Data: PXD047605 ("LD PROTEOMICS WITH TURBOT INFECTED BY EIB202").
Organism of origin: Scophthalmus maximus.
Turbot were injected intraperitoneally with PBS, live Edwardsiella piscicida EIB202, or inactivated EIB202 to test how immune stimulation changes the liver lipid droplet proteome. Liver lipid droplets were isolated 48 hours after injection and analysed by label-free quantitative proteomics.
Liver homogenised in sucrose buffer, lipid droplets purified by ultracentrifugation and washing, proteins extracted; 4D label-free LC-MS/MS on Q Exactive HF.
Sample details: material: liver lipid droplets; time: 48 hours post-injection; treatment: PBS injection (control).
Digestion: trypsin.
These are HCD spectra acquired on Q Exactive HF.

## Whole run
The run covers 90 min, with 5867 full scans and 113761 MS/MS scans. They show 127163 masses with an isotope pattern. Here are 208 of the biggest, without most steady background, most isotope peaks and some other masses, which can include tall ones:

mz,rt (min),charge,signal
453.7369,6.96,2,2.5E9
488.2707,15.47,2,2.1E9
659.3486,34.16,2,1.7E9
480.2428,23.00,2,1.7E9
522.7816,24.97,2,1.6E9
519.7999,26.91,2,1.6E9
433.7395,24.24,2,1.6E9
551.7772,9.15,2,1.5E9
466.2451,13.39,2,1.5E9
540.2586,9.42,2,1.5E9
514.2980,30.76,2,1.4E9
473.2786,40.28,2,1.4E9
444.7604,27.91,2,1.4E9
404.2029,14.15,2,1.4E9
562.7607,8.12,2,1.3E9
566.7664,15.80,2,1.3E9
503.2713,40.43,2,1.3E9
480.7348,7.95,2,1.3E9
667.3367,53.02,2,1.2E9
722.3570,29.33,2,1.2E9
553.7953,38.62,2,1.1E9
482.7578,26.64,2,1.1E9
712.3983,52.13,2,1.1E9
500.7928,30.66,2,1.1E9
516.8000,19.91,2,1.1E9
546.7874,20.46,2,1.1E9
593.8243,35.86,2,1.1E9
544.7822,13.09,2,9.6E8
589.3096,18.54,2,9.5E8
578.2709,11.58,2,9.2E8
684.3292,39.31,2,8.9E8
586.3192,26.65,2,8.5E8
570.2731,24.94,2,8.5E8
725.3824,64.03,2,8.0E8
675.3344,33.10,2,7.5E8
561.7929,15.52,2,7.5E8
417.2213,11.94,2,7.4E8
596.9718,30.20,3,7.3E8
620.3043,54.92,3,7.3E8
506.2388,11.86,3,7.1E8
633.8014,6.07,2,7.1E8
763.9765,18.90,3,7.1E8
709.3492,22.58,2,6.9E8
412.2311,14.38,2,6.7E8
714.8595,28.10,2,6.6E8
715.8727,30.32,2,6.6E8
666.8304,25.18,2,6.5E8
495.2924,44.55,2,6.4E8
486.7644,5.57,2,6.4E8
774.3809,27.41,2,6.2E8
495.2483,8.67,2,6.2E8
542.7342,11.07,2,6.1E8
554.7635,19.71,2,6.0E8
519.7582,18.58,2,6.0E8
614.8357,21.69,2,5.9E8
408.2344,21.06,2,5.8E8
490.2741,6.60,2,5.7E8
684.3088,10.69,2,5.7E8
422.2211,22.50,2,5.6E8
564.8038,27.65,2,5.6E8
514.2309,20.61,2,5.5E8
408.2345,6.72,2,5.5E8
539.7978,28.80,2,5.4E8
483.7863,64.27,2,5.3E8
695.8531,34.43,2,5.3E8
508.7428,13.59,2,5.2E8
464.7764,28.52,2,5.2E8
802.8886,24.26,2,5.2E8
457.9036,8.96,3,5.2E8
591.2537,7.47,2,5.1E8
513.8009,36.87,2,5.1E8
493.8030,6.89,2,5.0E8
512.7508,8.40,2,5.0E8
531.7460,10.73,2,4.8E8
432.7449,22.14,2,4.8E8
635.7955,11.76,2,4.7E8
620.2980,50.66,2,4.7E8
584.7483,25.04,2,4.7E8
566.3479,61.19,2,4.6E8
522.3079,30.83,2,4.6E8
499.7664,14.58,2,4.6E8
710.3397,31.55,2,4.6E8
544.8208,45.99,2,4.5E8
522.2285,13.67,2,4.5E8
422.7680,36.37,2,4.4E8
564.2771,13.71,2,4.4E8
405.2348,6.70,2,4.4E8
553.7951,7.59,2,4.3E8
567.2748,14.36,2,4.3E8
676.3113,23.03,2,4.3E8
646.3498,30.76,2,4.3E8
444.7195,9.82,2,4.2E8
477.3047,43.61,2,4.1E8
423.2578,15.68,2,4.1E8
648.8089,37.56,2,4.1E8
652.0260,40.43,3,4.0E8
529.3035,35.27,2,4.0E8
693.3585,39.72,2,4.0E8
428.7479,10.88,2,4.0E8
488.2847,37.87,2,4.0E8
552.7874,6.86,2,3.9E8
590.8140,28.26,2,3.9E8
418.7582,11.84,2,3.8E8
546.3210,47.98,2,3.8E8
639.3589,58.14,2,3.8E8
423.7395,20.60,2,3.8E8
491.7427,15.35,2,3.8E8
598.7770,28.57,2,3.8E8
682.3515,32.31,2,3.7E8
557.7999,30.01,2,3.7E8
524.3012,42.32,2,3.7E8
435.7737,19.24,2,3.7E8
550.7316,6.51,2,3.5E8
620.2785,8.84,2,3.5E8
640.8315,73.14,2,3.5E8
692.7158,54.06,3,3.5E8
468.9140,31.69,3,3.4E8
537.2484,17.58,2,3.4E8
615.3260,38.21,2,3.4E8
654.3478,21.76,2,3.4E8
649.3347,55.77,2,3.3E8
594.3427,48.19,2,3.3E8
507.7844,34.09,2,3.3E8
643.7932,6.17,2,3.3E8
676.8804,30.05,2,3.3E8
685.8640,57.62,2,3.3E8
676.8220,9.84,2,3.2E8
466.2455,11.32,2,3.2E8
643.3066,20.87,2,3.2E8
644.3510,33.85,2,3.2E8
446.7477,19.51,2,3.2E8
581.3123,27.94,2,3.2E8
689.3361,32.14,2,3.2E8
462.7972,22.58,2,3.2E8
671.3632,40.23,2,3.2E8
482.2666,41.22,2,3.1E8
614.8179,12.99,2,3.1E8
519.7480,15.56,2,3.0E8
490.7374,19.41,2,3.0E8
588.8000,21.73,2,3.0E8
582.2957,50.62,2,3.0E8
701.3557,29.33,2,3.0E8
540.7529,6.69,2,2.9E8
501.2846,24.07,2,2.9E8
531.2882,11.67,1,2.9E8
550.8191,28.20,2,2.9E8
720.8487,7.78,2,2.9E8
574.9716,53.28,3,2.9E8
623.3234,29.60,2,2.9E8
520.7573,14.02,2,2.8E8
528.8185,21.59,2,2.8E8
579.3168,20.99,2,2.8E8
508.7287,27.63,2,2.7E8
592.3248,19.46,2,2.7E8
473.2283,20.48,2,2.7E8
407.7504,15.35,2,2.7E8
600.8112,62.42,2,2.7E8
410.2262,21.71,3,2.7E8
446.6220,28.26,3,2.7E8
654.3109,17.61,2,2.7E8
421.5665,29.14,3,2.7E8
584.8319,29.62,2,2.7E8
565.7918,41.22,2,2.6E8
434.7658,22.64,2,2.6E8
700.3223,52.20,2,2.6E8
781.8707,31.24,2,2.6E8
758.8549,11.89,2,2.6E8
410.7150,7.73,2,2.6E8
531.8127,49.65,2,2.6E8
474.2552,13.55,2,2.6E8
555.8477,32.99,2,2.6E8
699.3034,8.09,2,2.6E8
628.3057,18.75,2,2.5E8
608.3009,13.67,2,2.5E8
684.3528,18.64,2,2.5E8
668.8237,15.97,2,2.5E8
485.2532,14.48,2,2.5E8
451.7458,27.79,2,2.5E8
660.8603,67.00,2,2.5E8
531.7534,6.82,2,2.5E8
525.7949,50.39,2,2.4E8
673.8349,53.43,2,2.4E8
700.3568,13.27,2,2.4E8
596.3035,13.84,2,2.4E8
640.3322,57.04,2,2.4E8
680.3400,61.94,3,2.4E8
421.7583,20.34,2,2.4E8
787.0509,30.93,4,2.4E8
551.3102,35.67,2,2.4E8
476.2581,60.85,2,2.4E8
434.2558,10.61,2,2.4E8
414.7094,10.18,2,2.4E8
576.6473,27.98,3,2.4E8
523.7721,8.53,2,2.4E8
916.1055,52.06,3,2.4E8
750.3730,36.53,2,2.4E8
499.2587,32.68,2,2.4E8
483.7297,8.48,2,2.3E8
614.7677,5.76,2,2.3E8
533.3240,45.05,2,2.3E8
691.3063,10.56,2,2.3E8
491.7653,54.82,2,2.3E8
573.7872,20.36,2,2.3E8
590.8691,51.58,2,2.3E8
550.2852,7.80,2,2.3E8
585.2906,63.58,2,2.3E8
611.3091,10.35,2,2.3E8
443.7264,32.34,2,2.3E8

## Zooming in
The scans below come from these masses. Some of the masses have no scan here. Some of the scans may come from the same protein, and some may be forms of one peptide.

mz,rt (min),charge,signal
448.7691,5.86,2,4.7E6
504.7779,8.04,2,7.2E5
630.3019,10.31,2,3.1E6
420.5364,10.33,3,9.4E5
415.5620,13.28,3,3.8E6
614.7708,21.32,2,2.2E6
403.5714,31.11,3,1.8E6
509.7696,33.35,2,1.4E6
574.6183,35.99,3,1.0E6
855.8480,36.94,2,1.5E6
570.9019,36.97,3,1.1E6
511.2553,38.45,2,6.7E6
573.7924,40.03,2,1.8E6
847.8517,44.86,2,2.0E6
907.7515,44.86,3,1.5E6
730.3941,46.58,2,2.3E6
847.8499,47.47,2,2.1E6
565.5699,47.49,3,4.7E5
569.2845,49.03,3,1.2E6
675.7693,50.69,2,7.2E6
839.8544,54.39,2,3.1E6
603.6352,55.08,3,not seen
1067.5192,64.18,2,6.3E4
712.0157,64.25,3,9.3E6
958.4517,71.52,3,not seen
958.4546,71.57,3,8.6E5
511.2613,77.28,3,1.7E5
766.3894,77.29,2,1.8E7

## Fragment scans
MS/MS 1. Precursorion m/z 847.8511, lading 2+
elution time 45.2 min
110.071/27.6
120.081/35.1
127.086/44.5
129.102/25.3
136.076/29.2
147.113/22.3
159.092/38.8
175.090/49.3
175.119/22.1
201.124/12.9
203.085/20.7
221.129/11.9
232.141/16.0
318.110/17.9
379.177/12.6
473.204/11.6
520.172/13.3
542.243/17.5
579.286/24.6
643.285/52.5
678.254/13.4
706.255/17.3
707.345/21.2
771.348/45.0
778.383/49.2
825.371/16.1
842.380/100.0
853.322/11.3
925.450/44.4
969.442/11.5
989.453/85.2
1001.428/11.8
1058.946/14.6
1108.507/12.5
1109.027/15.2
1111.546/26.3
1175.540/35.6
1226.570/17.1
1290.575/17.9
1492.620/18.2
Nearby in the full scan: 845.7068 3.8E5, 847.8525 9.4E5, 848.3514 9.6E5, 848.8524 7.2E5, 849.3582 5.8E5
Interpreted peaks:
  175.12 y1
  232.14 y2
  379.18 y3
  542.24 y4
  643.29 y5
  771.35 y6
  842.38 y7
  989.45 y8
  1175.54 y9
  1290.58 y10
  1492.62 y12
  203.09 b2
  318.11 b3
  520.17 b5
  706.26 b6
  853.32 b7
  579.29 y5-CH4SO
  707.35 y6-CH4SO
  778.38 y7-CH4SO
  825.37 y7-NH3
  925.45 y8-CH4SO
  1226.57 y10-CH4SO
  175.09 a2
  678.25 a6
  120.08 imm(F)
  136.08 imm(Y)
  159.09 imm(W)
First choice: AMDSDWFAQTYM[+15.9949]GR (99%)
Protein: Trifunctional enzyme subunit beta, mitochondrial (SMAX5B_000114, A0A2U9CUL4)

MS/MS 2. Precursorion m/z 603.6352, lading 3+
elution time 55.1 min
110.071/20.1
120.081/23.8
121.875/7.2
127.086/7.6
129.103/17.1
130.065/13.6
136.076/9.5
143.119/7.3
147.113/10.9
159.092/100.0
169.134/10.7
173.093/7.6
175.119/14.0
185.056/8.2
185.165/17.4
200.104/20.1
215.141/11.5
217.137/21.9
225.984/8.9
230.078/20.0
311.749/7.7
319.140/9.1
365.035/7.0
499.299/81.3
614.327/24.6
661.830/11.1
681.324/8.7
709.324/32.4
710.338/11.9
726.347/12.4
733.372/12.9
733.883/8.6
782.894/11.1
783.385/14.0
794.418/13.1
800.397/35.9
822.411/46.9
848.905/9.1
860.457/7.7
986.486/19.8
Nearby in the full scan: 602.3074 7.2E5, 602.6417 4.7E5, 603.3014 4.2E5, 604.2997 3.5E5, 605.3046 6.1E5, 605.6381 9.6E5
Interpreted peaks:
  175.12 y1
  499.30 y4
  614.33 y5
  800.40 y6
  986.49 y7
  709.32 b8
  822.41 b9
  783.39 y6-NH3
  733.88 y13-H2O^2
  794.42 a9
  110.07 imm(H)
  159.09 imm(W)
First choice: GHEGSIGALWWDPVQR isolated at M+1 (90%)
Protein: WD repeat and FYVE domain containing 1 (wdfy1, A0A8D3BG56)

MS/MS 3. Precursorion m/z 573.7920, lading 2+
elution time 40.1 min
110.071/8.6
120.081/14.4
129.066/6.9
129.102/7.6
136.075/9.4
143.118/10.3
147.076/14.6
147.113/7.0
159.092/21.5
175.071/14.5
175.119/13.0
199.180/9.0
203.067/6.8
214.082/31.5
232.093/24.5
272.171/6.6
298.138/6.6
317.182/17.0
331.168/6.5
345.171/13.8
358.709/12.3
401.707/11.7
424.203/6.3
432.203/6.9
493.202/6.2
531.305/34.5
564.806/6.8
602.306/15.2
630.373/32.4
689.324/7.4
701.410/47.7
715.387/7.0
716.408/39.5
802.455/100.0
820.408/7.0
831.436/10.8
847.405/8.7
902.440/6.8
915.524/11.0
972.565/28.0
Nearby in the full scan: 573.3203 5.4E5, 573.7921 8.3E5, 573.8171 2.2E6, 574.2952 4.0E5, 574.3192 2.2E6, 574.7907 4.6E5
Interpreted peaks:
  175.12 y1
  272.17 y2
  716.41 y6
  358.71 y6^2
  831.44 y7
  203.07 b2
  298.14 b3-H2O
  175.07 a2
  136.08 imm(Y)
First choice: DSLDPLAYPR (99%)
Protein: Uncharacterized protein (F2P81_012649, A0A6A4SV17)
Another precursor seems to contribute: SSGLTAVWVAR, charge 2, m/z 573.82; its peaks: b3 232.09, y4 531.31, y5 630.37, y6 701.41, y7 802.46, y9 972.57

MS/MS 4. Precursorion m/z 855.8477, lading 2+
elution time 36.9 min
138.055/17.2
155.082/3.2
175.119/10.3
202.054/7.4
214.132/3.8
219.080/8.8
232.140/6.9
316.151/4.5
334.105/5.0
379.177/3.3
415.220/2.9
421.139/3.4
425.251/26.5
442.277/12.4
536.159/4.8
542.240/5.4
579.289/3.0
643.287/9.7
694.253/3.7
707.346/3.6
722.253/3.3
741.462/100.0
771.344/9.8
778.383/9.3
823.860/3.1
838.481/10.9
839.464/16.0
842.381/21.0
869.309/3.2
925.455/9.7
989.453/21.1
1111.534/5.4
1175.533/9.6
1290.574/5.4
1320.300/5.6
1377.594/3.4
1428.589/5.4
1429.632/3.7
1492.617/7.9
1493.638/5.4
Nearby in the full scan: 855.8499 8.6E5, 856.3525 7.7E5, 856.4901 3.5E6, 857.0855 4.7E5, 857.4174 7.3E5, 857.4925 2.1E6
Relative to scan 1, this peptide measures about 15.99 Da heavier. The peaks in common include scan 1's y4, y5, y6, y7, y8, y9, y10 and y12. Moved by the same mass: that scan's b2 to 219.08, b3 to 334.11, b5 to 536.16, b6 to 722.25, b7 to 869.31.
Interpreted peaks:
  175.12 y1
  232.14 y2
  379.18 y3
  542.24 y4
  643.29 y5
  771.34 y6
  842.38 y7
  989.45 y8
  1175.53 y9
  1290.57 y10
  1377.59 y11
  1492.62 y12
  219.08 b2
  334.11 b3
  421.14 b4
  536.16 b5
  722.25 b6
  869.31 b7
  214.13 y2-H2O
  579.29 y5-CH4SO
  707.35 y6-CH4SO
  778.38 y7-CH4SO
  925.46 y8-CH4SO
  1111.53 y9-CH4SO
  155.08 b2-CH4SO
  694.25 a6
First choice: AM[+15.9949]DSDWFAQTYM[+15.9949]GR (99%)
Protein: Trifunctional enzyme subunit beta, mitochondrial (SMAX5B_000114, A0A2U9CUL4)

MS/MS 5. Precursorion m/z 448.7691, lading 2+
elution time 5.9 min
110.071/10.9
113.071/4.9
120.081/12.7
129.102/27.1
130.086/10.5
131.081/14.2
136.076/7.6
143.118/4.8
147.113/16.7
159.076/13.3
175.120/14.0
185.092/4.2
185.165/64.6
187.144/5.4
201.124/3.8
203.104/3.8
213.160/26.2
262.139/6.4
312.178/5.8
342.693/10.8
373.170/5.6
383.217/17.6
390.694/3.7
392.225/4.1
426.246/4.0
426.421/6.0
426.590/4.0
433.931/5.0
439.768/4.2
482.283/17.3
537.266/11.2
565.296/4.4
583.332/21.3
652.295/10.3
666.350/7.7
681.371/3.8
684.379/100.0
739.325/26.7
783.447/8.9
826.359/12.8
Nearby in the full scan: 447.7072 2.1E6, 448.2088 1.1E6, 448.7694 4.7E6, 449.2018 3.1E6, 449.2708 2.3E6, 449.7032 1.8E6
Interpreted peaks:
  175.12 y1
  312.18 y2
  383.22 y3
  482.28 y4
  583.33 y5
  684.38 y6
  342.69 y6^2
  783.45 y7
  392.23 y7^2
  213.16 b2
  185.17 a2
  439.77 precursor-H2O^2
  185.09 int TT-H2O
  201.12 int VT
  203.10 int TT
  110.07 imm(H)
First choice: LVTTVAHR (99%)
Protein: Trifunctional enzyme subunit beta, mitochondrial (SMAX5B_000114, A0A2U9CUL4)
Another precursor seems to contribute: ASSDFQDK, charge 2, m/z 449.20; its peaks: y1 147.11, b2 159.08, y2 262.14, y4 537.27, y5 652.30, y6 739.33, y7 826.36

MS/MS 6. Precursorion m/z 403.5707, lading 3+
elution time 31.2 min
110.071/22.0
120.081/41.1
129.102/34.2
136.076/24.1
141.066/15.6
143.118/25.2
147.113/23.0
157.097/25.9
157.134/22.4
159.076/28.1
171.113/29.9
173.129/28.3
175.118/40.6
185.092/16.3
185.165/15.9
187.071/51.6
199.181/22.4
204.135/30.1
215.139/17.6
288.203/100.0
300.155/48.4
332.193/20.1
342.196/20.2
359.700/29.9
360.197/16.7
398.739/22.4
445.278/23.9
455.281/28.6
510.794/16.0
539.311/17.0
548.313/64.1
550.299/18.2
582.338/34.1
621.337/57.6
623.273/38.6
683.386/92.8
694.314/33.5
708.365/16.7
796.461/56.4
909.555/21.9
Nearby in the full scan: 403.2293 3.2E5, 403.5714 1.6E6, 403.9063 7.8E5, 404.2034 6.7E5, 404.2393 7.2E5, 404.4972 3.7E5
Interpreted peaks:
  147.11 y1
  204.14 y2
  332.19 y3
  445.28 y4
  582.34 y5
  683.39 y6
  342.20 y6^2
  398.74 y7^2
  909.56 y8
  455.28 y8^2
  548.31 y10^2
  171.11 b2
  300.16 b3
  129.10 y1-H2O
  510.79 y9-H2O^2
  539.31 y10-H2O^2
  143.12 a2
  159.08 int GE-CO
  187.07 int GE
  215.14 int LT
  110.07 imm(H)
First choice: LGELLTHLQGK (99%)
Protein: Uncharacterized protein (F2P81_012649, A0A6A4SV17)

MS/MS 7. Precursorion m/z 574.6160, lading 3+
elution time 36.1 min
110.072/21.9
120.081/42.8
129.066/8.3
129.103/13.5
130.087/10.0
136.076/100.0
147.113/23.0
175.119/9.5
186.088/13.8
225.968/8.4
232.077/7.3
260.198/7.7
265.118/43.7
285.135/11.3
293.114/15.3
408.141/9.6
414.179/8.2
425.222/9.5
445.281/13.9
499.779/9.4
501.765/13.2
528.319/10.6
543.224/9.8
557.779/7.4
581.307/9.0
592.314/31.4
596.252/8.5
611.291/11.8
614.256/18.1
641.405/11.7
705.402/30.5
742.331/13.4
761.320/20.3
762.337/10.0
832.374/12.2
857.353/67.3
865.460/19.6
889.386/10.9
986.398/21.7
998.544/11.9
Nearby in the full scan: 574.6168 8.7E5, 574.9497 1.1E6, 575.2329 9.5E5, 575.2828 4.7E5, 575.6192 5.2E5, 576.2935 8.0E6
Interpreted peaks:
  147.11 y1
  260.20 y2
  445.28 y4
  592.31 y5
  705.40 y6
  414.18 b3
  543.22 b4
  614.26 b5
  761.32 b6
  832.37 b7
  889.39 b8
  129.10 y1-H2O
  130.09 y1-NH3
  528.32 y5-CH4SO
  596.25 b5-H2O
  110.07 imm(H)
  120.08 imm(F)
First choice: EFHEAFAGQIM[+15.9949]ANLK (99%)
Protein: Trifunctional enzyme subunit beta, mitochondrial (SMAX5B_000114, A0A2U9CUL4)

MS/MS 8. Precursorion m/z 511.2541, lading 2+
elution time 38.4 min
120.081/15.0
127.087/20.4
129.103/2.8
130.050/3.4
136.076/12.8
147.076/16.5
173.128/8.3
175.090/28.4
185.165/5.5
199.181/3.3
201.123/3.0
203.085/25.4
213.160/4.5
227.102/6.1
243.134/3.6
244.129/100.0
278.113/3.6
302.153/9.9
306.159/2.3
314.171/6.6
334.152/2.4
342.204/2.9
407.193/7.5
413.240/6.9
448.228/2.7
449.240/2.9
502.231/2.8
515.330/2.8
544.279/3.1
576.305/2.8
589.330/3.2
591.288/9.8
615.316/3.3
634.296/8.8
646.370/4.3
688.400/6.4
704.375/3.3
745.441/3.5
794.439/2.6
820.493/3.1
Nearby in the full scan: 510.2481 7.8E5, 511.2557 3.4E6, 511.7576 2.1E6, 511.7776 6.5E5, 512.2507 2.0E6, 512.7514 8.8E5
Interpreted peaks:
  147.08 y1
  244.13 y2
  407.19 y3
  203.09 b2
  302.15 b3
  544.28 b5
  615.32 b6
  130.05 y1-NH3
  227.10 y2-NH3
  175.09 a2
  185.17 int VI-CO
  213.16 int VI
  243.13 int IE
  314.17 int IEA
  342.20 int VIE
  413.24 int VIEA
  136.08 imm(Y)
First choice: AMVIEAYPQ (99%)
Protein: Trifunctional enzyme subunit beta, mitochondrial (SMAX5B_000114, A0A2U9CUL4)

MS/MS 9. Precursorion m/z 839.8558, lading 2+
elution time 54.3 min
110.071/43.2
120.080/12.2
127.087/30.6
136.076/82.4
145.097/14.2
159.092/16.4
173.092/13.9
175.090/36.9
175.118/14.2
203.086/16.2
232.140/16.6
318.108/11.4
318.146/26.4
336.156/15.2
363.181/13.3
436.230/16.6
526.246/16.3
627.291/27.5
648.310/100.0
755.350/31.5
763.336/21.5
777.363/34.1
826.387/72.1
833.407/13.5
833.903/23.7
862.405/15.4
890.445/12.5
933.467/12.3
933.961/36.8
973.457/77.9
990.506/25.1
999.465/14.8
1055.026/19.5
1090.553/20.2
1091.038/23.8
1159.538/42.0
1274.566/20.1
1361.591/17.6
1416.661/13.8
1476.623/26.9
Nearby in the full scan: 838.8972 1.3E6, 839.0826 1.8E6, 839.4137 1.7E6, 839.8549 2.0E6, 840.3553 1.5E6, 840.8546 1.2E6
Relative to scan 1, this peptide measures about 15.99 Da lighter. Shared peaks include that scan's b2, b3, y1 and y2. Shifted by that mass: scan 1's y3 to 363.18, y4 to 526.25, y5 to 627.29, y6 to 755.35, y7 to 826.39.
Interpreted peaks:
  175.12 y1
  232.14 y2
  363.18 y3
  526.25 y4
  627.29 y5
  755.35 y6
  826.39 y7
  973.46 y8
  1159.54 y9
  1274.57 y10
  1361.59 y11
  1476.62 y12
  203.09 b2
  318.11 b3
  175.09 a2
  120.08 imm(F)
  136.08 imm(Y)
  159.09 imm(W)
First choice: AMDSDWFAQTYMGR (99%)
Protein: Trifunctional enzyme subunit beta, mitochondrial (SMAX5B_000114, A0A2U9CUL4)
Another precursor seems to contribute: ATYAELSILHSDTLHVDPDNFR, charge 3, m/z 838.75; its peaks: b2 173.09, b3 336.16, y3 436.23, y5 648.31, y6 763.34, y7 862.41, y8 999.47

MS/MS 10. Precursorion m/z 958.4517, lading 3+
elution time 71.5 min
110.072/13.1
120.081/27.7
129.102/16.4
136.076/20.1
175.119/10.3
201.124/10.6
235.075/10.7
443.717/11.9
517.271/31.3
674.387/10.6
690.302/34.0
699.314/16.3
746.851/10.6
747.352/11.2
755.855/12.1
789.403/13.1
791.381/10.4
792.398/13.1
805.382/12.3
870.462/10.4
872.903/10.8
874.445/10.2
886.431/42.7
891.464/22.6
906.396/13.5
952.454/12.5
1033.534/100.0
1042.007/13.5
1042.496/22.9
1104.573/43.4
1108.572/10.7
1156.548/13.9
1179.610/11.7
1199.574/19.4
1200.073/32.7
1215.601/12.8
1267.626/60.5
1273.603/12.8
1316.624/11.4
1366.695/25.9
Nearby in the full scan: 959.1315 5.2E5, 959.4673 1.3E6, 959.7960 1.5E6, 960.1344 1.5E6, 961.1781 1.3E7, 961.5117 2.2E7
Interpreted peaks:
  1108.57 y10
  1179.61 y11
  1042.01 y18^2
  1199.57 y21^2
  1316.62 y23^2
  906.40 b9
  129.10 y1-H2O
  952.45 precursor-H2O^3
  110.07 imm(H)
  120.08 imm(F)
  1200.07 y21^2 M+1
First choice: AGLSM[+15.9949]SDIDVFEFHEAFAGQIM[+15.9949]ANLK (60%)
Protein: Trifunctional enzyme subunit beta, mitochondrial (SMAX5B_000114, A0A2U9CUL4), if the peptide is right

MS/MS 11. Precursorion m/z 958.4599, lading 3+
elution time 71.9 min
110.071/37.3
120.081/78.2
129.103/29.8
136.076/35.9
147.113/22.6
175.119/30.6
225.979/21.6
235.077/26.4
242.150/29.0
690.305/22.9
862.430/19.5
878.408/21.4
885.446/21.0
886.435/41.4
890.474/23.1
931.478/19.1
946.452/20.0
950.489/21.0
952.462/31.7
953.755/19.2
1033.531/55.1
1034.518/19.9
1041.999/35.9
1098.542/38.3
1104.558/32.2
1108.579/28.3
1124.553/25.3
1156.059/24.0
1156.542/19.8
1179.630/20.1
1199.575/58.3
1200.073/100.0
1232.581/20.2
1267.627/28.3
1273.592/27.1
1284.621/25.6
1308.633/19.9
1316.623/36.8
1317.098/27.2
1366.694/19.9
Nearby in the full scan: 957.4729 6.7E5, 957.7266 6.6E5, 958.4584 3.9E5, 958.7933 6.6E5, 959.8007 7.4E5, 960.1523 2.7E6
Interpreted peaks:
  147.11 y1
  890.47 y8
  1108.58 y10
  1179.63 y11
  1042.00 y18^2
  1098.54 y19^2
  1156.06 y20^2
  1199.58 y21^2
  1316.62 y23^2
  242.15 b3
  129.10 y1-H2O
  952.46 precursor-H2O^3
  110.07 imm(H)
  120.08 imm(F)
  1200.07 y21^2 M+1
First choice: AGLSM[+15.9949]SDIDVFEFHEAFAGQIM[+15.9949]ANLK (90%)
Protein: Trifunctional enzyme subunit beta, mitochondrial (SMAX5B_000114, A0A2U9CUL4)

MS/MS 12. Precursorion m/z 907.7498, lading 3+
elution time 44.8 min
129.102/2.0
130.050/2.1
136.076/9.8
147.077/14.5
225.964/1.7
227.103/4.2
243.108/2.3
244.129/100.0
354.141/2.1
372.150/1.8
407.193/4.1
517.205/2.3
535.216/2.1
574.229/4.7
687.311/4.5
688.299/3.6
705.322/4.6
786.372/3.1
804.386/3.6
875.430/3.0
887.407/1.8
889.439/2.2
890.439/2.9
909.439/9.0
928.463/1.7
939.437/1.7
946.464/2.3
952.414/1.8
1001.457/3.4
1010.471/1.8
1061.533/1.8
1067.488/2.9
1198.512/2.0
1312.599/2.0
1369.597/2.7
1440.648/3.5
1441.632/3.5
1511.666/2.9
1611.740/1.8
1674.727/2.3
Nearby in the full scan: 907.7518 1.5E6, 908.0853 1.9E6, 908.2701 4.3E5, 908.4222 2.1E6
Compared with scan 8, this peptide measures about 1699.73 Da heavier. Recurring here: scan 8's y1, y2 and y3.
Interpreted peaks:
  147.08 y1
  244.13 y2
  407.19 y3
  372.15 b4
  535.22 b5
  705.32 b7
  804.39 b8
  875.43 b9
  946.46 b10
  1001.46 b21^2
  130.05 y1-NH3
  227.10 y2-NH3
  354.14 b4-H2O
  517.21 b5-H2O
  574.23 b6-H2O
  687.31 b7-H2O
  688.30 b7-NH3
  786.37 b8-H2O
  928.46 b10-H2O
  243.11 int GGQ
  136.08 imm(Y)
First choice: EGGQYGLVAAC[+57.0215]AAGGQGHAM[+15.9949]VIEAYPQ (90%)
Protein: Trifunctional enzyme subunit beta, mitochondrial (SMAX5B_000114, A0A2U9CUL4)

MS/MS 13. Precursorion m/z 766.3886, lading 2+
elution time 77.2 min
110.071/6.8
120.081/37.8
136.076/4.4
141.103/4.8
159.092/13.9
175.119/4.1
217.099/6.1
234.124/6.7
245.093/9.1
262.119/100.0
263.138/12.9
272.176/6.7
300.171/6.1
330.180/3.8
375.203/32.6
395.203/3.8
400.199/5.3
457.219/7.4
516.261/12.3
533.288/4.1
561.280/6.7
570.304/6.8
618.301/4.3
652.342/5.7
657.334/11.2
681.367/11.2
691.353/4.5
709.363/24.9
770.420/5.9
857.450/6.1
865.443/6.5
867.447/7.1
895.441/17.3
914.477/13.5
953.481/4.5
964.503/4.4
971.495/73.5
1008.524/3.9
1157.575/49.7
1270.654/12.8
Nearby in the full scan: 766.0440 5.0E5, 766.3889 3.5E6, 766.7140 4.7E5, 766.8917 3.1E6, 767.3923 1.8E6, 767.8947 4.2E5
Interpreted peaks:
  263.14 y2
  400.20 y3
  457.22 y4
  570.30 y5
  657.33 y6
  770.42 y7
  857.45 y8
  914.48 y9
  971.50 y10
  1157.58 y11
  1270.65 y12
  262.12 b2
  375.20 b3
  561.28 b4
  618.30 b5
  953.48 y10-H2O
  245.09 b2-NH3
  234.12 a2
  533.29 a4
  272.18 int LW-CO
  300.17 int LW
  395.20 int SLGH
  110.07 imm(H)
  120.08 imm(F)
  159.09 imm(W)
First choice: FNLWGGSLSLGHPF (99%)
Protein: Trifunctional enzyme subunit beta, mitochondrial (SMAX5B_000114, A0A2U9CUL4)

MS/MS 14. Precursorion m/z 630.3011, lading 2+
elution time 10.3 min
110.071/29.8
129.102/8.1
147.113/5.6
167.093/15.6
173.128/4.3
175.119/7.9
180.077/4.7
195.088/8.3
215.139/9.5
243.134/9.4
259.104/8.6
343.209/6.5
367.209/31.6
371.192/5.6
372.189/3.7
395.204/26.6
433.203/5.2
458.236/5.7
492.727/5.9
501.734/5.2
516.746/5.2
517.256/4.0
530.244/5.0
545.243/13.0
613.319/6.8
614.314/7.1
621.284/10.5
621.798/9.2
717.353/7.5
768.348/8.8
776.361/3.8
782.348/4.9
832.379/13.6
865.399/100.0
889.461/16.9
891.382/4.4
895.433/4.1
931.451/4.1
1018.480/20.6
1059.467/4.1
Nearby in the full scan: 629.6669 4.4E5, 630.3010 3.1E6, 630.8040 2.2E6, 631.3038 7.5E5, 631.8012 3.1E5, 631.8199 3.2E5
Interpreted peaks:
  175.12 y1
  621.28 y6
  768.35 y7
  865.40 y8
  433.20 y8^2
  501.73 y9^2
  530.24 y10^2
  395.20 b4
  492.73 y9-H2O^2
  173.13 a2
  367.21 a4
  167.09 int GH-CO
  195.09 int GH
  110.07 imm(H)
First choice: SLGHPFGATGC[+57.0215]R (99%)
Protein: Trifunctional enzyme subunit beta, mitochondrial (SMAX5B_000114, A0A2U9CUL4)

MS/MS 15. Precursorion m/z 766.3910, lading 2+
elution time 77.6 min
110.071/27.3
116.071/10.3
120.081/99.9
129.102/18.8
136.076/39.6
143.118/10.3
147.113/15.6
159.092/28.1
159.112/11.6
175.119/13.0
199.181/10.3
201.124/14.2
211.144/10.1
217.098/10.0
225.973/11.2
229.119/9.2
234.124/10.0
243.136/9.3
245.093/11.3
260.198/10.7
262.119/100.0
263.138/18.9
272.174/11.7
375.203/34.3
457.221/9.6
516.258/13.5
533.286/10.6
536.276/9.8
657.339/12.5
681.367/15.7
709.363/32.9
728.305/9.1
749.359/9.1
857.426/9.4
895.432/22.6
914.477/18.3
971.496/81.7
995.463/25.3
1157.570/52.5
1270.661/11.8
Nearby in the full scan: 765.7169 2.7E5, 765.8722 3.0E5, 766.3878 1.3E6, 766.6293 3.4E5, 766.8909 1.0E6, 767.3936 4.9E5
The same precursor as scan 13 and at about the same time. Shared peaks include scan 13's b3, y2, y4, y6, y9, y10, y11 and y12.
Interpreted peaks:
  263.14 y2
  457.22 y4
  657.34 y6
  914.48 y9
  971.50 y10
  1157.57 y11
  1270.66 y12
  262.12 b2
  375.20 b3
  245.09 b2-NH3
  857.43 b8-H2O
  234.12 a2
  201.12 int SL
  110.07 imm(H)
  120.08 imm(F)
  159.09 imm(W)
First choice: FNLWGGSLSLGHPF (99%)
Protein: Trifunctional enzyme subunit beta, mitochondrial (SMAX5B_000114, A0A2U9CUL4)

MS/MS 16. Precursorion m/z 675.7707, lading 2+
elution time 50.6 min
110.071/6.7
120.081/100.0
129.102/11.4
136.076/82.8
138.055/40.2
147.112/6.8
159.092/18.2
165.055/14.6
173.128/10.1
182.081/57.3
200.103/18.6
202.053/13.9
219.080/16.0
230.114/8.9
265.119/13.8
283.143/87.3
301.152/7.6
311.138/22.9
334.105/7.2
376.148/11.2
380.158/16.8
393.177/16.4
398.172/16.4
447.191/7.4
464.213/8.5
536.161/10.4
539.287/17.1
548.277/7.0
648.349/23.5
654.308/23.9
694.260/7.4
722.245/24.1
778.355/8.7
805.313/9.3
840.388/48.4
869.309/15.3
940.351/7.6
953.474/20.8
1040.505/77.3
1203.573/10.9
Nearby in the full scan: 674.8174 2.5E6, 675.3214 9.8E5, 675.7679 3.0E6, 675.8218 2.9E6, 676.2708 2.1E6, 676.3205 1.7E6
Compared with scan 4, this peptide measures about 360.15 Da lighter. Recurring here: that scan's b2, b3, b5, b6 and b7. Moved by the same mass: scan 4's y4 to 182.08 (y1 here).
Interpreted peaks:
  182.08 y1
  219.08 b2
  334.11 b3
  536.16 b5
  722.25 b6
  869.31 b7
  940.35 b8
  265.12 y2-H2O
  393.18 y3-H2O
  464.21 y4-H2O
  805.31 b7-CH4SO
  200.10 int AQ
  230.11 int QT
  301.15 int AQT
  120.08 imm(F)
  136.08 imm(Y)
  159.09 imm(W)
First choice: AM[+15.9949]DSDWFAQTY (99%)
Protein: Trifunctional enzyme subunit beta, mitochondrial (SMAX5B_000114, A0A2U9CUL4)

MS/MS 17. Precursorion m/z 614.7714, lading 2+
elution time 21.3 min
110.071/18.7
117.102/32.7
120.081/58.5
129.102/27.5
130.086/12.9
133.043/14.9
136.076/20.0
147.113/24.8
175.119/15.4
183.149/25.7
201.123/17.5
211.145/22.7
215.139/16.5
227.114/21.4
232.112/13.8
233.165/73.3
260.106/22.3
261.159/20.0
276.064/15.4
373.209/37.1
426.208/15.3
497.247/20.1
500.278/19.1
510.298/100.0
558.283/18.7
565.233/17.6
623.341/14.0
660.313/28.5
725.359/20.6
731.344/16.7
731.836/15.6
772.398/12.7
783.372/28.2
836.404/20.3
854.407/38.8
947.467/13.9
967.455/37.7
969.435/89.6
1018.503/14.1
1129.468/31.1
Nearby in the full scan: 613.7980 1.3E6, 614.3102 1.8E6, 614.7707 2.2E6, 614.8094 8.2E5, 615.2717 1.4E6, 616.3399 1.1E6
Interpreted peaks:
  147.11 y1
  623.34 y5
  783.37 y6
  854.41 y7
  969.44 y8
  1129.47 y9
  565.23 y9^2
  260.11 b2
  129.10 y1-H2O
  130.09 y1-NH3
  836.40 y7-H2O
  232.11 a2
  120.08 imm(F)
  133.04 imm(C(cam))
First choice: VC[+57.0215]DAC[+57.0215]FDTIK (99%)
Protein: WD repeat and FYVE domain containing 1 (wdfy1, A0A8D3BG56)

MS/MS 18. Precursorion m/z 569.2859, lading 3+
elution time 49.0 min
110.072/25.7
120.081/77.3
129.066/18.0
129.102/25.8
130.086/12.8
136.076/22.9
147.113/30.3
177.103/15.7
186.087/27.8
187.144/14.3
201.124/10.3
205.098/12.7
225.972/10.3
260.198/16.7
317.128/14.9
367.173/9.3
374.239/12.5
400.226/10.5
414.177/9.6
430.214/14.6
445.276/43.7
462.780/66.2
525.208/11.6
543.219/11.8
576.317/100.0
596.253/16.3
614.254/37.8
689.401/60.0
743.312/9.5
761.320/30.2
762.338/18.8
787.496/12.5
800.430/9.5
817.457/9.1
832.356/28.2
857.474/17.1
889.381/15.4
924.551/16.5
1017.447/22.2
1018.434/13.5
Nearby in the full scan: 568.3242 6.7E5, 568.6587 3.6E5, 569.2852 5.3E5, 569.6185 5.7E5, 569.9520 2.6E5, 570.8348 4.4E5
Compared with scan 7, the neutral mass is about 15.99 Da lighter. Recurring here: that scan's b4, b5, b6, b7, b8, y1, y2 and y4. Shifted by that mass: that scan's y5 to 576.32, y6 to 689.40.
Interpreted peaks:
  147.11 y1
  260.20 y2
  374.24 y3
  445.28 y4
  576.32 y5
  689.40 y6
  817.46 y7
  414.18 b3
  543.22 b4
  614.25 b5
  761.32 b6
  832.36 b7
  889.38 b8
  1017.45 b9
  129.10 y1-H2O
  130.09 y1-NH3
  800.43 y7-NH3
  525.21 b4-H2O
  743.31 b6-H2O
  129.07 int AG
  186.09 int GQ
  317.13 int MAN
  430.21 int GQIM
  110.07 imm(H)
  120.08 imm(F)
First choice: EFHEAFAGQIMANLK (99%)
Protein: Trifunctional enzyme subunit beta, mitochondrial (SMAX5B_000114, A0A2U9CUL4)

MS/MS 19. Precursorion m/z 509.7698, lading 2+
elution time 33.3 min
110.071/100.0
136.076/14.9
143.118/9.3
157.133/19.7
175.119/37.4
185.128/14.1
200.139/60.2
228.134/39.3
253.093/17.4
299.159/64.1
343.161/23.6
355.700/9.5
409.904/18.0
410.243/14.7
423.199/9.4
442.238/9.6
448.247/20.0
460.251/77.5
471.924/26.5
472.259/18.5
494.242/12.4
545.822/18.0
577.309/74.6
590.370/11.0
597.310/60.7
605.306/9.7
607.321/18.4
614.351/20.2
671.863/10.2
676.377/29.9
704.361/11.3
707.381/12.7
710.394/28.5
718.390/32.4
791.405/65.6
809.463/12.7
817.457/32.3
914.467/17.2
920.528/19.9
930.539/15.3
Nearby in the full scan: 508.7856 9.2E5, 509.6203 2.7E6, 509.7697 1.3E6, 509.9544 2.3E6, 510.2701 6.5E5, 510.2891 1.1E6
Interpreted peaks:
  175.12 y1
  577.31 y5
  676.38 y6
  791.41 y7
  228.13 b2
  343.16 b3
  200.14 a2
First choice: NLDVPTGFR (98%)
Protein: Uncharacterized protein (F2P81_012649, A0A6A4SV17)

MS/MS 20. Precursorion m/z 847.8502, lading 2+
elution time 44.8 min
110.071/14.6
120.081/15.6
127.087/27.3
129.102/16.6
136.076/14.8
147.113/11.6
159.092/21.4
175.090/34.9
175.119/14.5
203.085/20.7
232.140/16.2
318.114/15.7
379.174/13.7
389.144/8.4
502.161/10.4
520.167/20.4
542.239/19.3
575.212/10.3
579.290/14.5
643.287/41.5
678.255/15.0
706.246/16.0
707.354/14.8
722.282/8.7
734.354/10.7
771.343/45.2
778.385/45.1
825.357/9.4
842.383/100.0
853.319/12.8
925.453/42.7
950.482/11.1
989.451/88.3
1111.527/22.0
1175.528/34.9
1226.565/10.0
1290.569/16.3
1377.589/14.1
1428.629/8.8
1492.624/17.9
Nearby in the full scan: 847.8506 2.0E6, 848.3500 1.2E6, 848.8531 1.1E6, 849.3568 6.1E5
The same precursor as scan 1 and at about the same time. Recurring here: scan 1's y4, y5, y6, y7, y8, y9, y10 and y12.
Interpreted peaks:
  175.12 y1
  232.14 y2
  379.17 y3
  542.24 y4
  643.29 y5
  771.34 y6
  842.38 y7
  989.45 y8
  1175.53 y9
  1290.57 y10
  1377.59 y11
  1492.62 y12
  203.09 b2
  318.11 b3
  520.17 b5
  706.25 b6
  853.32 b7
  579.29 y5-CH4SO
  778.39 y7-CH4SO
  825.36 y7-NH3
  925.45 y8-CH4SO
  1111.53 y9-CH4SO
  1226.57 y10-CH4SO
  502.16 b5-H2O
  175.09 a2
  678.26 a6
  389.14 int SDW
  120.08 imm(F)
  136.08 imm(Y)
  159.09 imm(W)
First choice: AMDSDWFAQTYM[+15.9949]GR (99%)
Protein: Trifunctional enzyme subunit beta, mitochondrial (SMAX5B_000114, A0A2U9CUL4)

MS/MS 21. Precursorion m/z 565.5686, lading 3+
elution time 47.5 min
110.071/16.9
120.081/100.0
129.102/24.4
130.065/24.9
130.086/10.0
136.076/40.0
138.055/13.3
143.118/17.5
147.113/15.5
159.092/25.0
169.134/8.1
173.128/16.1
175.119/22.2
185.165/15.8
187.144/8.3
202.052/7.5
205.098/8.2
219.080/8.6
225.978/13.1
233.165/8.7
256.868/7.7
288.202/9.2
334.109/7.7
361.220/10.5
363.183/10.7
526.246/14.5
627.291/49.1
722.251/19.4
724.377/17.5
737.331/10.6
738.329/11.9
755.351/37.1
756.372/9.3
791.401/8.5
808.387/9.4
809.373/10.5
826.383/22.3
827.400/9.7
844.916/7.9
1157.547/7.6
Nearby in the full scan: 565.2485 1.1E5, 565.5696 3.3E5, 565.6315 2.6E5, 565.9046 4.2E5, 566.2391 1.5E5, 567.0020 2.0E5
Relative to scan 4, the neutral mass is about 16.00 Da lighter. The peaks in common include that scan's b2, b3, b6 and y1. Shifted by that mass: that scan's y3 to 363.18, y4 to 526.25, y5 to 627.29, y6 to 755.35, y7 to 826.38.
Interpreted peaks:
  175.12 y1
  363.18 y3
  526.25 y4
  627.29 y5
  755.35 y6
  826.38 y7
  219.08 b2
  334.11 b3
  722.25 b6
  737.33 y6-H2O
  738.33 y6-NH3
  808.39 y7-H2O
  809.37 y7-NH3
  120.08 imm(F)
  136.08 imm(Y)
  159.09 imm(W)
First choice: AM[+15.9949]DSDWFAQTYMGR (99%)
Protein: Trifunctional enzyme subunit beta, mitochondrial (SMAX5B_000114, A0A2U9CUL4)

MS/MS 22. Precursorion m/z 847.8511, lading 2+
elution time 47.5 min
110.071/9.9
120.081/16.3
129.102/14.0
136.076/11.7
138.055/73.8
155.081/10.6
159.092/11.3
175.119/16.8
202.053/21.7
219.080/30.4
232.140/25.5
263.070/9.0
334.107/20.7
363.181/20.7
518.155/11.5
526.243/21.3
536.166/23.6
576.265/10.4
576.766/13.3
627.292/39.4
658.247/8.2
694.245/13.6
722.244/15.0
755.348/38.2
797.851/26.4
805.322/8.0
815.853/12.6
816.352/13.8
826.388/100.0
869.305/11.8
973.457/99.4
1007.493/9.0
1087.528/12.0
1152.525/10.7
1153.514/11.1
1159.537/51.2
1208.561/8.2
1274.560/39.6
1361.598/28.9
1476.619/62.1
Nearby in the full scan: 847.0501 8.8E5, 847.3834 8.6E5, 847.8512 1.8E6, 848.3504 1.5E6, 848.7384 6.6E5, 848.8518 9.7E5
Same neutral mass as scan 21, at another charge and at about the same time. Shared peaks include that scan's b3, b6, y1, y3, y4, y5, y6 and y7.
Interpreted peaks:
  175.12 y1
  232.14 y2
  363.18 y3
  526.24 y4
  627.29 y5
  755.35 y6
  826.39 y7
  973.46 y8
  1159.54 y9
  1274.56 y10
  1361.60 y11
  1476.62 y12
  219.08 b2
  334.11 b3
  536.17 b5
  722.24 b6
  869.31 b7
  155.08 b2-CH4SO
  518.16 b5-H2O
  658.25 b6-CH4SO
  815.85 precursor-CH4SO^2
  263.07 int M[+15.9949]D
  120.08 imm(F)
  136.08 imm(Y)
  159.09 imm(W)
  816.35 precursor-CH4SO^2 M+1
First choice: AM[+15.9949]DSDWFAQTYMGR (99%)
Protein: Trifunctional enzyme subunit beta, mitochondrial (SMAX5B_000114, A0A2U9CUL4)

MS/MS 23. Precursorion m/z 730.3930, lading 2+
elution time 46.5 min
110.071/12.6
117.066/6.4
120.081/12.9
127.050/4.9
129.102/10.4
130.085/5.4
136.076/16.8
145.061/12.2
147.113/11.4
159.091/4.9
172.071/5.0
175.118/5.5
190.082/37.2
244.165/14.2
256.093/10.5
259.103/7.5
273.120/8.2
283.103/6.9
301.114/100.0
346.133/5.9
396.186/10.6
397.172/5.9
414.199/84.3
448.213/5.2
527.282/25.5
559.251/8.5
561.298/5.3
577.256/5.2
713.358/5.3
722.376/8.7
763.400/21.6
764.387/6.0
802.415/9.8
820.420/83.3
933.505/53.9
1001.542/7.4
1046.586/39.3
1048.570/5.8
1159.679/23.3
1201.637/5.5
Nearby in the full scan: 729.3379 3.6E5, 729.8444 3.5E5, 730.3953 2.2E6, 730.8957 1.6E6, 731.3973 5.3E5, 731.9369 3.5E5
Interpreted peaks:
  147.11 y1
  244.17 y2
  763.40 y7
  820.42 y8
  933.51 y9
  1046.59 y10
  1159.68 y11
  301.11 b2
  414.20 b3
  527.28 b4
  129.10 y1-H2O
  130.09 y1-NH3
  802.42 y8-H2O
  283.10 b2-H2O
  396.19 b3-H2O
  397.17 b3-NH3
  145.06 a1
  273.12 a2
  136.08 imm(Y)
First choice: [+57.0215]-DQLLLGPTYGTPK (45%); alternatively D[+57.0215]QLLLGPTYGTPK (20%)
The doubt is over which residue is modified.
Protein: Trifunctional enzyme subunit beta, mitochondrial (SMAX5B_000114, A0A2U9CUL4), if the peptide is right

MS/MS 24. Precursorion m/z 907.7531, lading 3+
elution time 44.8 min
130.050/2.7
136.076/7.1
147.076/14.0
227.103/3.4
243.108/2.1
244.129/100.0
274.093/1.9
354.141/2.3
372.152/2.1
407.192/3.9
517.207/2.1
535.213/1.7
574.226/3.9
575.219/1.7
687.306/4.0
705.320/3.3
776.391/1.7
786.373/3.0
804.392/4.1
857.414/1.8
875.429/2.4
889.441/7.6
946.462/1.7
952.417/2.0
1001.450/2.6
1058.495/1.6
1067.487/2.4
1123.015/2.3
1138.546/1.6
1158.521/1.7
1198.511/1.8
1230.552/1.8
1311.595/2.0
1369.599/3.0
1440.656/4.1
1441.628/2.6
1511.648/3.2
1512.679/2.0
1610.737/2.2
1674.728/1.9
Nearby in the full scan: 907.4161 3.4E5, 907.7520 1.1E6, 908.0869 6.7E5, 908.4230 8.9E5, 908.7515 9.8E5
The same precursor as scan 12 and at about the same time. Recurring here: that scan's b7, b8, b9, b10, b21^2, y1, y2 and y3.
Interpreted peaks:
  147.08 y1
  244.13 y2
  407.19 y3
  372.15 b4
  535.21 b5
  705.32 b7
  804.39 b8
  875.43 b9
  946.46 b10
  1001.45 b21^2
  130.05 y1-NH3
  227.10 y2-NH3
  354.14 b4-H2O
  517.21 b5-H2O
  574.23 b6-H2O
  687.31 b7-H2O
  786.37 b8-H2O
  857.41 b9-H2O
  1230.55 b13-H2O
  776.39 a8
  243.11 int GGQ
  136.08 imm(Y)
First choice: EGGQYGLVAAC[+57.0215]AAGGQGHAM[+15.9949]VIEAYPQ (90%)
Protein: Trifunctional enzyme subunit beta, mitochondrial (SMAX5B_000114, A0A2U9CUL4)

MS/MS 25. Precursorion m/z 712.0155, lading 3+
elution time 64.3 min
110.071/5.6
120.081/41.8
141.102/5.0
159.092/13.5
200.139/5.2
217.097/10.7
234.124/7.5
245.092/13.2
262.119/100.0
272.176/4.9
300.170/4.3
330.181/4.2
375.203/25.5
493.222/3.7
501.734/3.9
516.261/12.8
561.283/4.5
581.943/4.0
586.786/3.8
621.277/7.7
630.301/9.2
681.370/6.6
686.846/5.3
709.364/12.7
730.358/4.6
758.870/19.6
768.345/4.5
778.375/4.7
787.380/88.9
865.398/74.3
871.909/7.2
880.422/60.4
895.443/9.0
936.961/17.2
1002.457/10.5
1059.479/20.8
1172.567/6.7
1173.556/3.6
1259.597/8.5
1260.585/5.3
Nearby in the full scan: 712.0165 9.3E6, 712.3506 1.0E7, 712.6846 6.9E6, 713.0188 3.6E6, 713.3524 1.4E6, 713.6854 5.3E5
Compared with scan 15, this peptide measures about 602.26 Da heavier. Shared peaks include scan 15's b2 and b3. Moved by the same mass: that scan's y2 to 865.40 (y8 here), y4 to 1059.48 (y10 here), y6 to 1259.60 (y12 here).
Interpreted peaks:
  493.22 y4
  621.28 y6
  768.35 y7
  865.40 y8
  1002.46 y9
  501.73 y9^2
  1059.48 y10
  1172.57 y11
  586.79 y11^2
  1259.60 y12
  630.30 y12^2
  686.85 y13^2
  730.36 y14^2
  758.87 y15^2
  787.38 y16^2
  880.42 y17^2
  936.96 y18^2
  262.12 b2
  375.20 b3
  561.28 b4
  778.38 y16-H2O^2
  871.91 y17-NH3^2
  245.09 b2-NH3
  234.12 a2
  272.18 int LW-CO
  300.17 int LW
  110.07 imm(H)
  120.08 imm(F)
  159.09 imm(W)
First choice: FNLWGGSLSLGHPFGATGC[+57.0215]R (99%)
Protein: Trifunctional enzyme subunit beta, mitochondrial (SMAX5B_000114, A0A2U9CUL4)

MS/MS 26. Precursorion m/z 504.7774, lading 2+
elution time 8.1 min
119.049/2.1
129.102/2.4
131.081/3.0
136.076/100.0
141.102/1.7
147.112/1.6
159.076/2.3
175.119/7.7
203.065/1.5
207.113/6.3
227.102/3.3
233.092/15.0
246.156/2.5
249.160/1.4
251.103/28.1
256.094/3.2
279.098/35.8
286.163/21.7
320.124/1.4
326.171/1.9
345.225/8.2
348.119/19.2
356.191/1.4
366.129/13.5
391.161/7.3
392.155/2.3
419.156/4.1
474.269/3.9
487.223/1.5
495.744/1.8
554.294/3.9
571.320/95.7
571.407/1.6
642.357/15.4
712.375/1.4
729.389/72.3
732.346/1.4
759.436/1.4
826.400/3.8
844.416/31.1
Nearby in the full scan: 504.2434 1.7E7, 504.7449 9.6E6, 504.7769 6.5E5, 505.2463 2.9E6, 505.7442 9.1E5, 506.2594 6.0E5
Interpreted peaks: nothing assigned
First choice: no confident match
Several fragments fit a peptide of similar m/z: YDSAPEVAR, charge 2, m/z 504.24; its peaks: y1 175.12, y2 246.16, b2 279.10, y3 345.23, b3 366.13, y4 474.27, y5 571.32, y6 642.36, y7 729.39, y8 844.42

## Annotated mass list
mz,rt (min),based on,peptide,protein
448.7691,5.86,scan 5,LVTTVAHR,"Trifunctional enzyme subunit beta, mitochondrial (A0A2U9CUL4)"
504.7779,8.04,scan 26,unknown,-
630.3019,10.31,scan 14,SLGHPFGATGC[+57.0215]R,"Trifunctional enzyme subunit beta, mitochondrial (A0A2U9CUL4)"
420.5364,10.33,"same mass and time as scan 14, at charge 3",SLGHPFGATGC[+57.0215]R,"Trifunctional enzyme subunit beta, mitochondrial (A0A2U9CUL4)"
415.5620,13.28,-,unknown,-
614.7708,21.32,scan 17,VC[+57.0215]DAC[+57.0215]FDTIK,wdfy1
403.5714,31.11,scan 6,LGELLTHLQGK,Uncharacterized protein (A0A6A4SV17)
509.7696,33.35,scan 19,NLDVPTGFR,Uncharacterized protein (A0A6A4SV17)
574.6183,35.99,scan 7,EFHEAFAGQIM[+15.9949]ANLK,"Trifunctional enzyme subunit beta, mitochondrial (A0A2U9CUL4)"
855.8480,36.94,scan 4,AM[+15.9949]DSDWFAQTYM[+15.9949]GR,"Trifunctional enzyme subunit beta, mitochondrial (A0A2U9CUL4)"
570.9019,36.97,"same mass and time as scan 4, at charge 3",AM[+15.9949]DSDWFAQTYM[+15.9949]GR,"Trifunctional enzyme subunit beta, mitochondrial (A0A2U9CUL4)"
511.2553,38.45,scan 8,AMVIEAYPQ,"Trifunctional enzyme subunit beta, mitochondrial (A0A2U9CUL4)"
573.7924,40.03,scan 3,DSLDPLAYPR,Uncharacterized protein (A0A6A4SV17)
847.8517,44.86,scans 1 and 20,AMDSDWFAQTYM[+15.9949]GR,"Trifunctional enzyme subunit beta, mitochondrial (A0A2U9CUL4)"
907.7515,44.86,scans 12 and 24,EGGQYGLVAAC[+57.0215]AAGGQGHAM[+15.9949]VIEAYPQ,"Trifunctional enzyme subunit beta, mitochondrial (A0A2U9CUL4)"
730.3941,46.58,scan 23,[+57.0215]-DQLLLGPTYGTPK (only a guess),"Trifunctional enzyme subunit beta, mitochondrial (A0A2U9CUL4), if the peptide is right"
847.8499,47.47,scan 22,AM[+15.9949]DSDWFAQTYMGR,"Trifunctional enzyme subunit beta, mitochondrial (A0A2U9CUL4)"
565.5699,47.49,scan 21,AM[+15.9949]DSDWFAQTYMGR,"Trifunctional enzyme subunit beta, mitochondrial (A0A2U9CUL4)"
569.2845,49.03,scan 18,EFHEAFAGQIMANLK,"Trifunctional enzyme subunit beta, mitochondrial (A0A2U9CUL4)"
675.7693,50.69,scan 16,AM[+15.9949]DSDWFAQTY,"Trifunctional enzyme subunit beta, mitochondrial (A0A2U9CUL4)"
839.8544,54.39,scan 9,AMDSDWFAQTYMGR,"Trifunctional enzyme subunit beta, mitochondrial (A0A2U9CUL4)"
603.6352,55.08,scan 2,GHEGSIGALWWDPVQR isolated at M+1,wdfy1
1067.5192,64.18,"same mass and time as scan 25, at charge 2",FNLWGGSLSLGHPFGATGC[+57.0215]R,"Trifunctional enzyme subunit beta, mitochondrial (A0A2U9CUL4)"
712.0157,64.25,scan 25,FNLWGGSLSLGHPFGATGC[+57.0215]R,"Trifunctional enzyme subunit beta, mitochondrial (A0A2U9CUL4)"
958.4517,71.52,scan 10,AGLSM[+15.9949]SDIDVFEFHEAFAGQIM[+15.9949]ANLK (uncertain),"Trifunctional enzyme subunit beta, mitochondrial (A0A2U9CUL4), if the peptide is right"
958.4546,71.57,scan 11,AGLSM[+15.9949]SDIDVFEFHEAFAGQIM[+15.9949]ANLK,"Trifunctional enzyme subunit beta, mitochondrial (A0A2U9CUL4)"
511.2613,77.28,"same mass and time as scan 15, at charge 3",FNLWGGSLSLGHPF,"Trifunctional enzyme subunit beta, mitochondrial (A0A2U9CUL4)"
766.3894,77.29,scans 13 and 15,FNLWGGSLSLGHPF,"Trifunctional enzyme subunit beta, mitochondrial (A0A2U9CUL4)"

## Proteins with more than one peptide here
- Scans 1, 4, 5, 7, 8, 9, 11, 12, 13, 14, 15, 16, 18, 20, 21, 22, 24 and 25: 10 peptides of Trifunctional enzyme subunit beta, mitochondrial (SMAX5B_000114, A0A2U9CUL4). These scans cover residues 365-404, 416-443 and 447-473 of its 473 residues. Scans 10 and 23 may belong here too.
- Scans 2 and 17: 2 peptides of WD repeat and FYVE domain containing 1 (wdfy1, A0A8D3BG56). These scans cover residues 197-212 and 343-352 of its 544 residues.
- Scans 3, 6 and 19: 3 peptides of Uncharacterized protein (F2P81_012649, A0A6A4SV17). These scans cover residues 869-888 and 919-928 of its 1081 residues.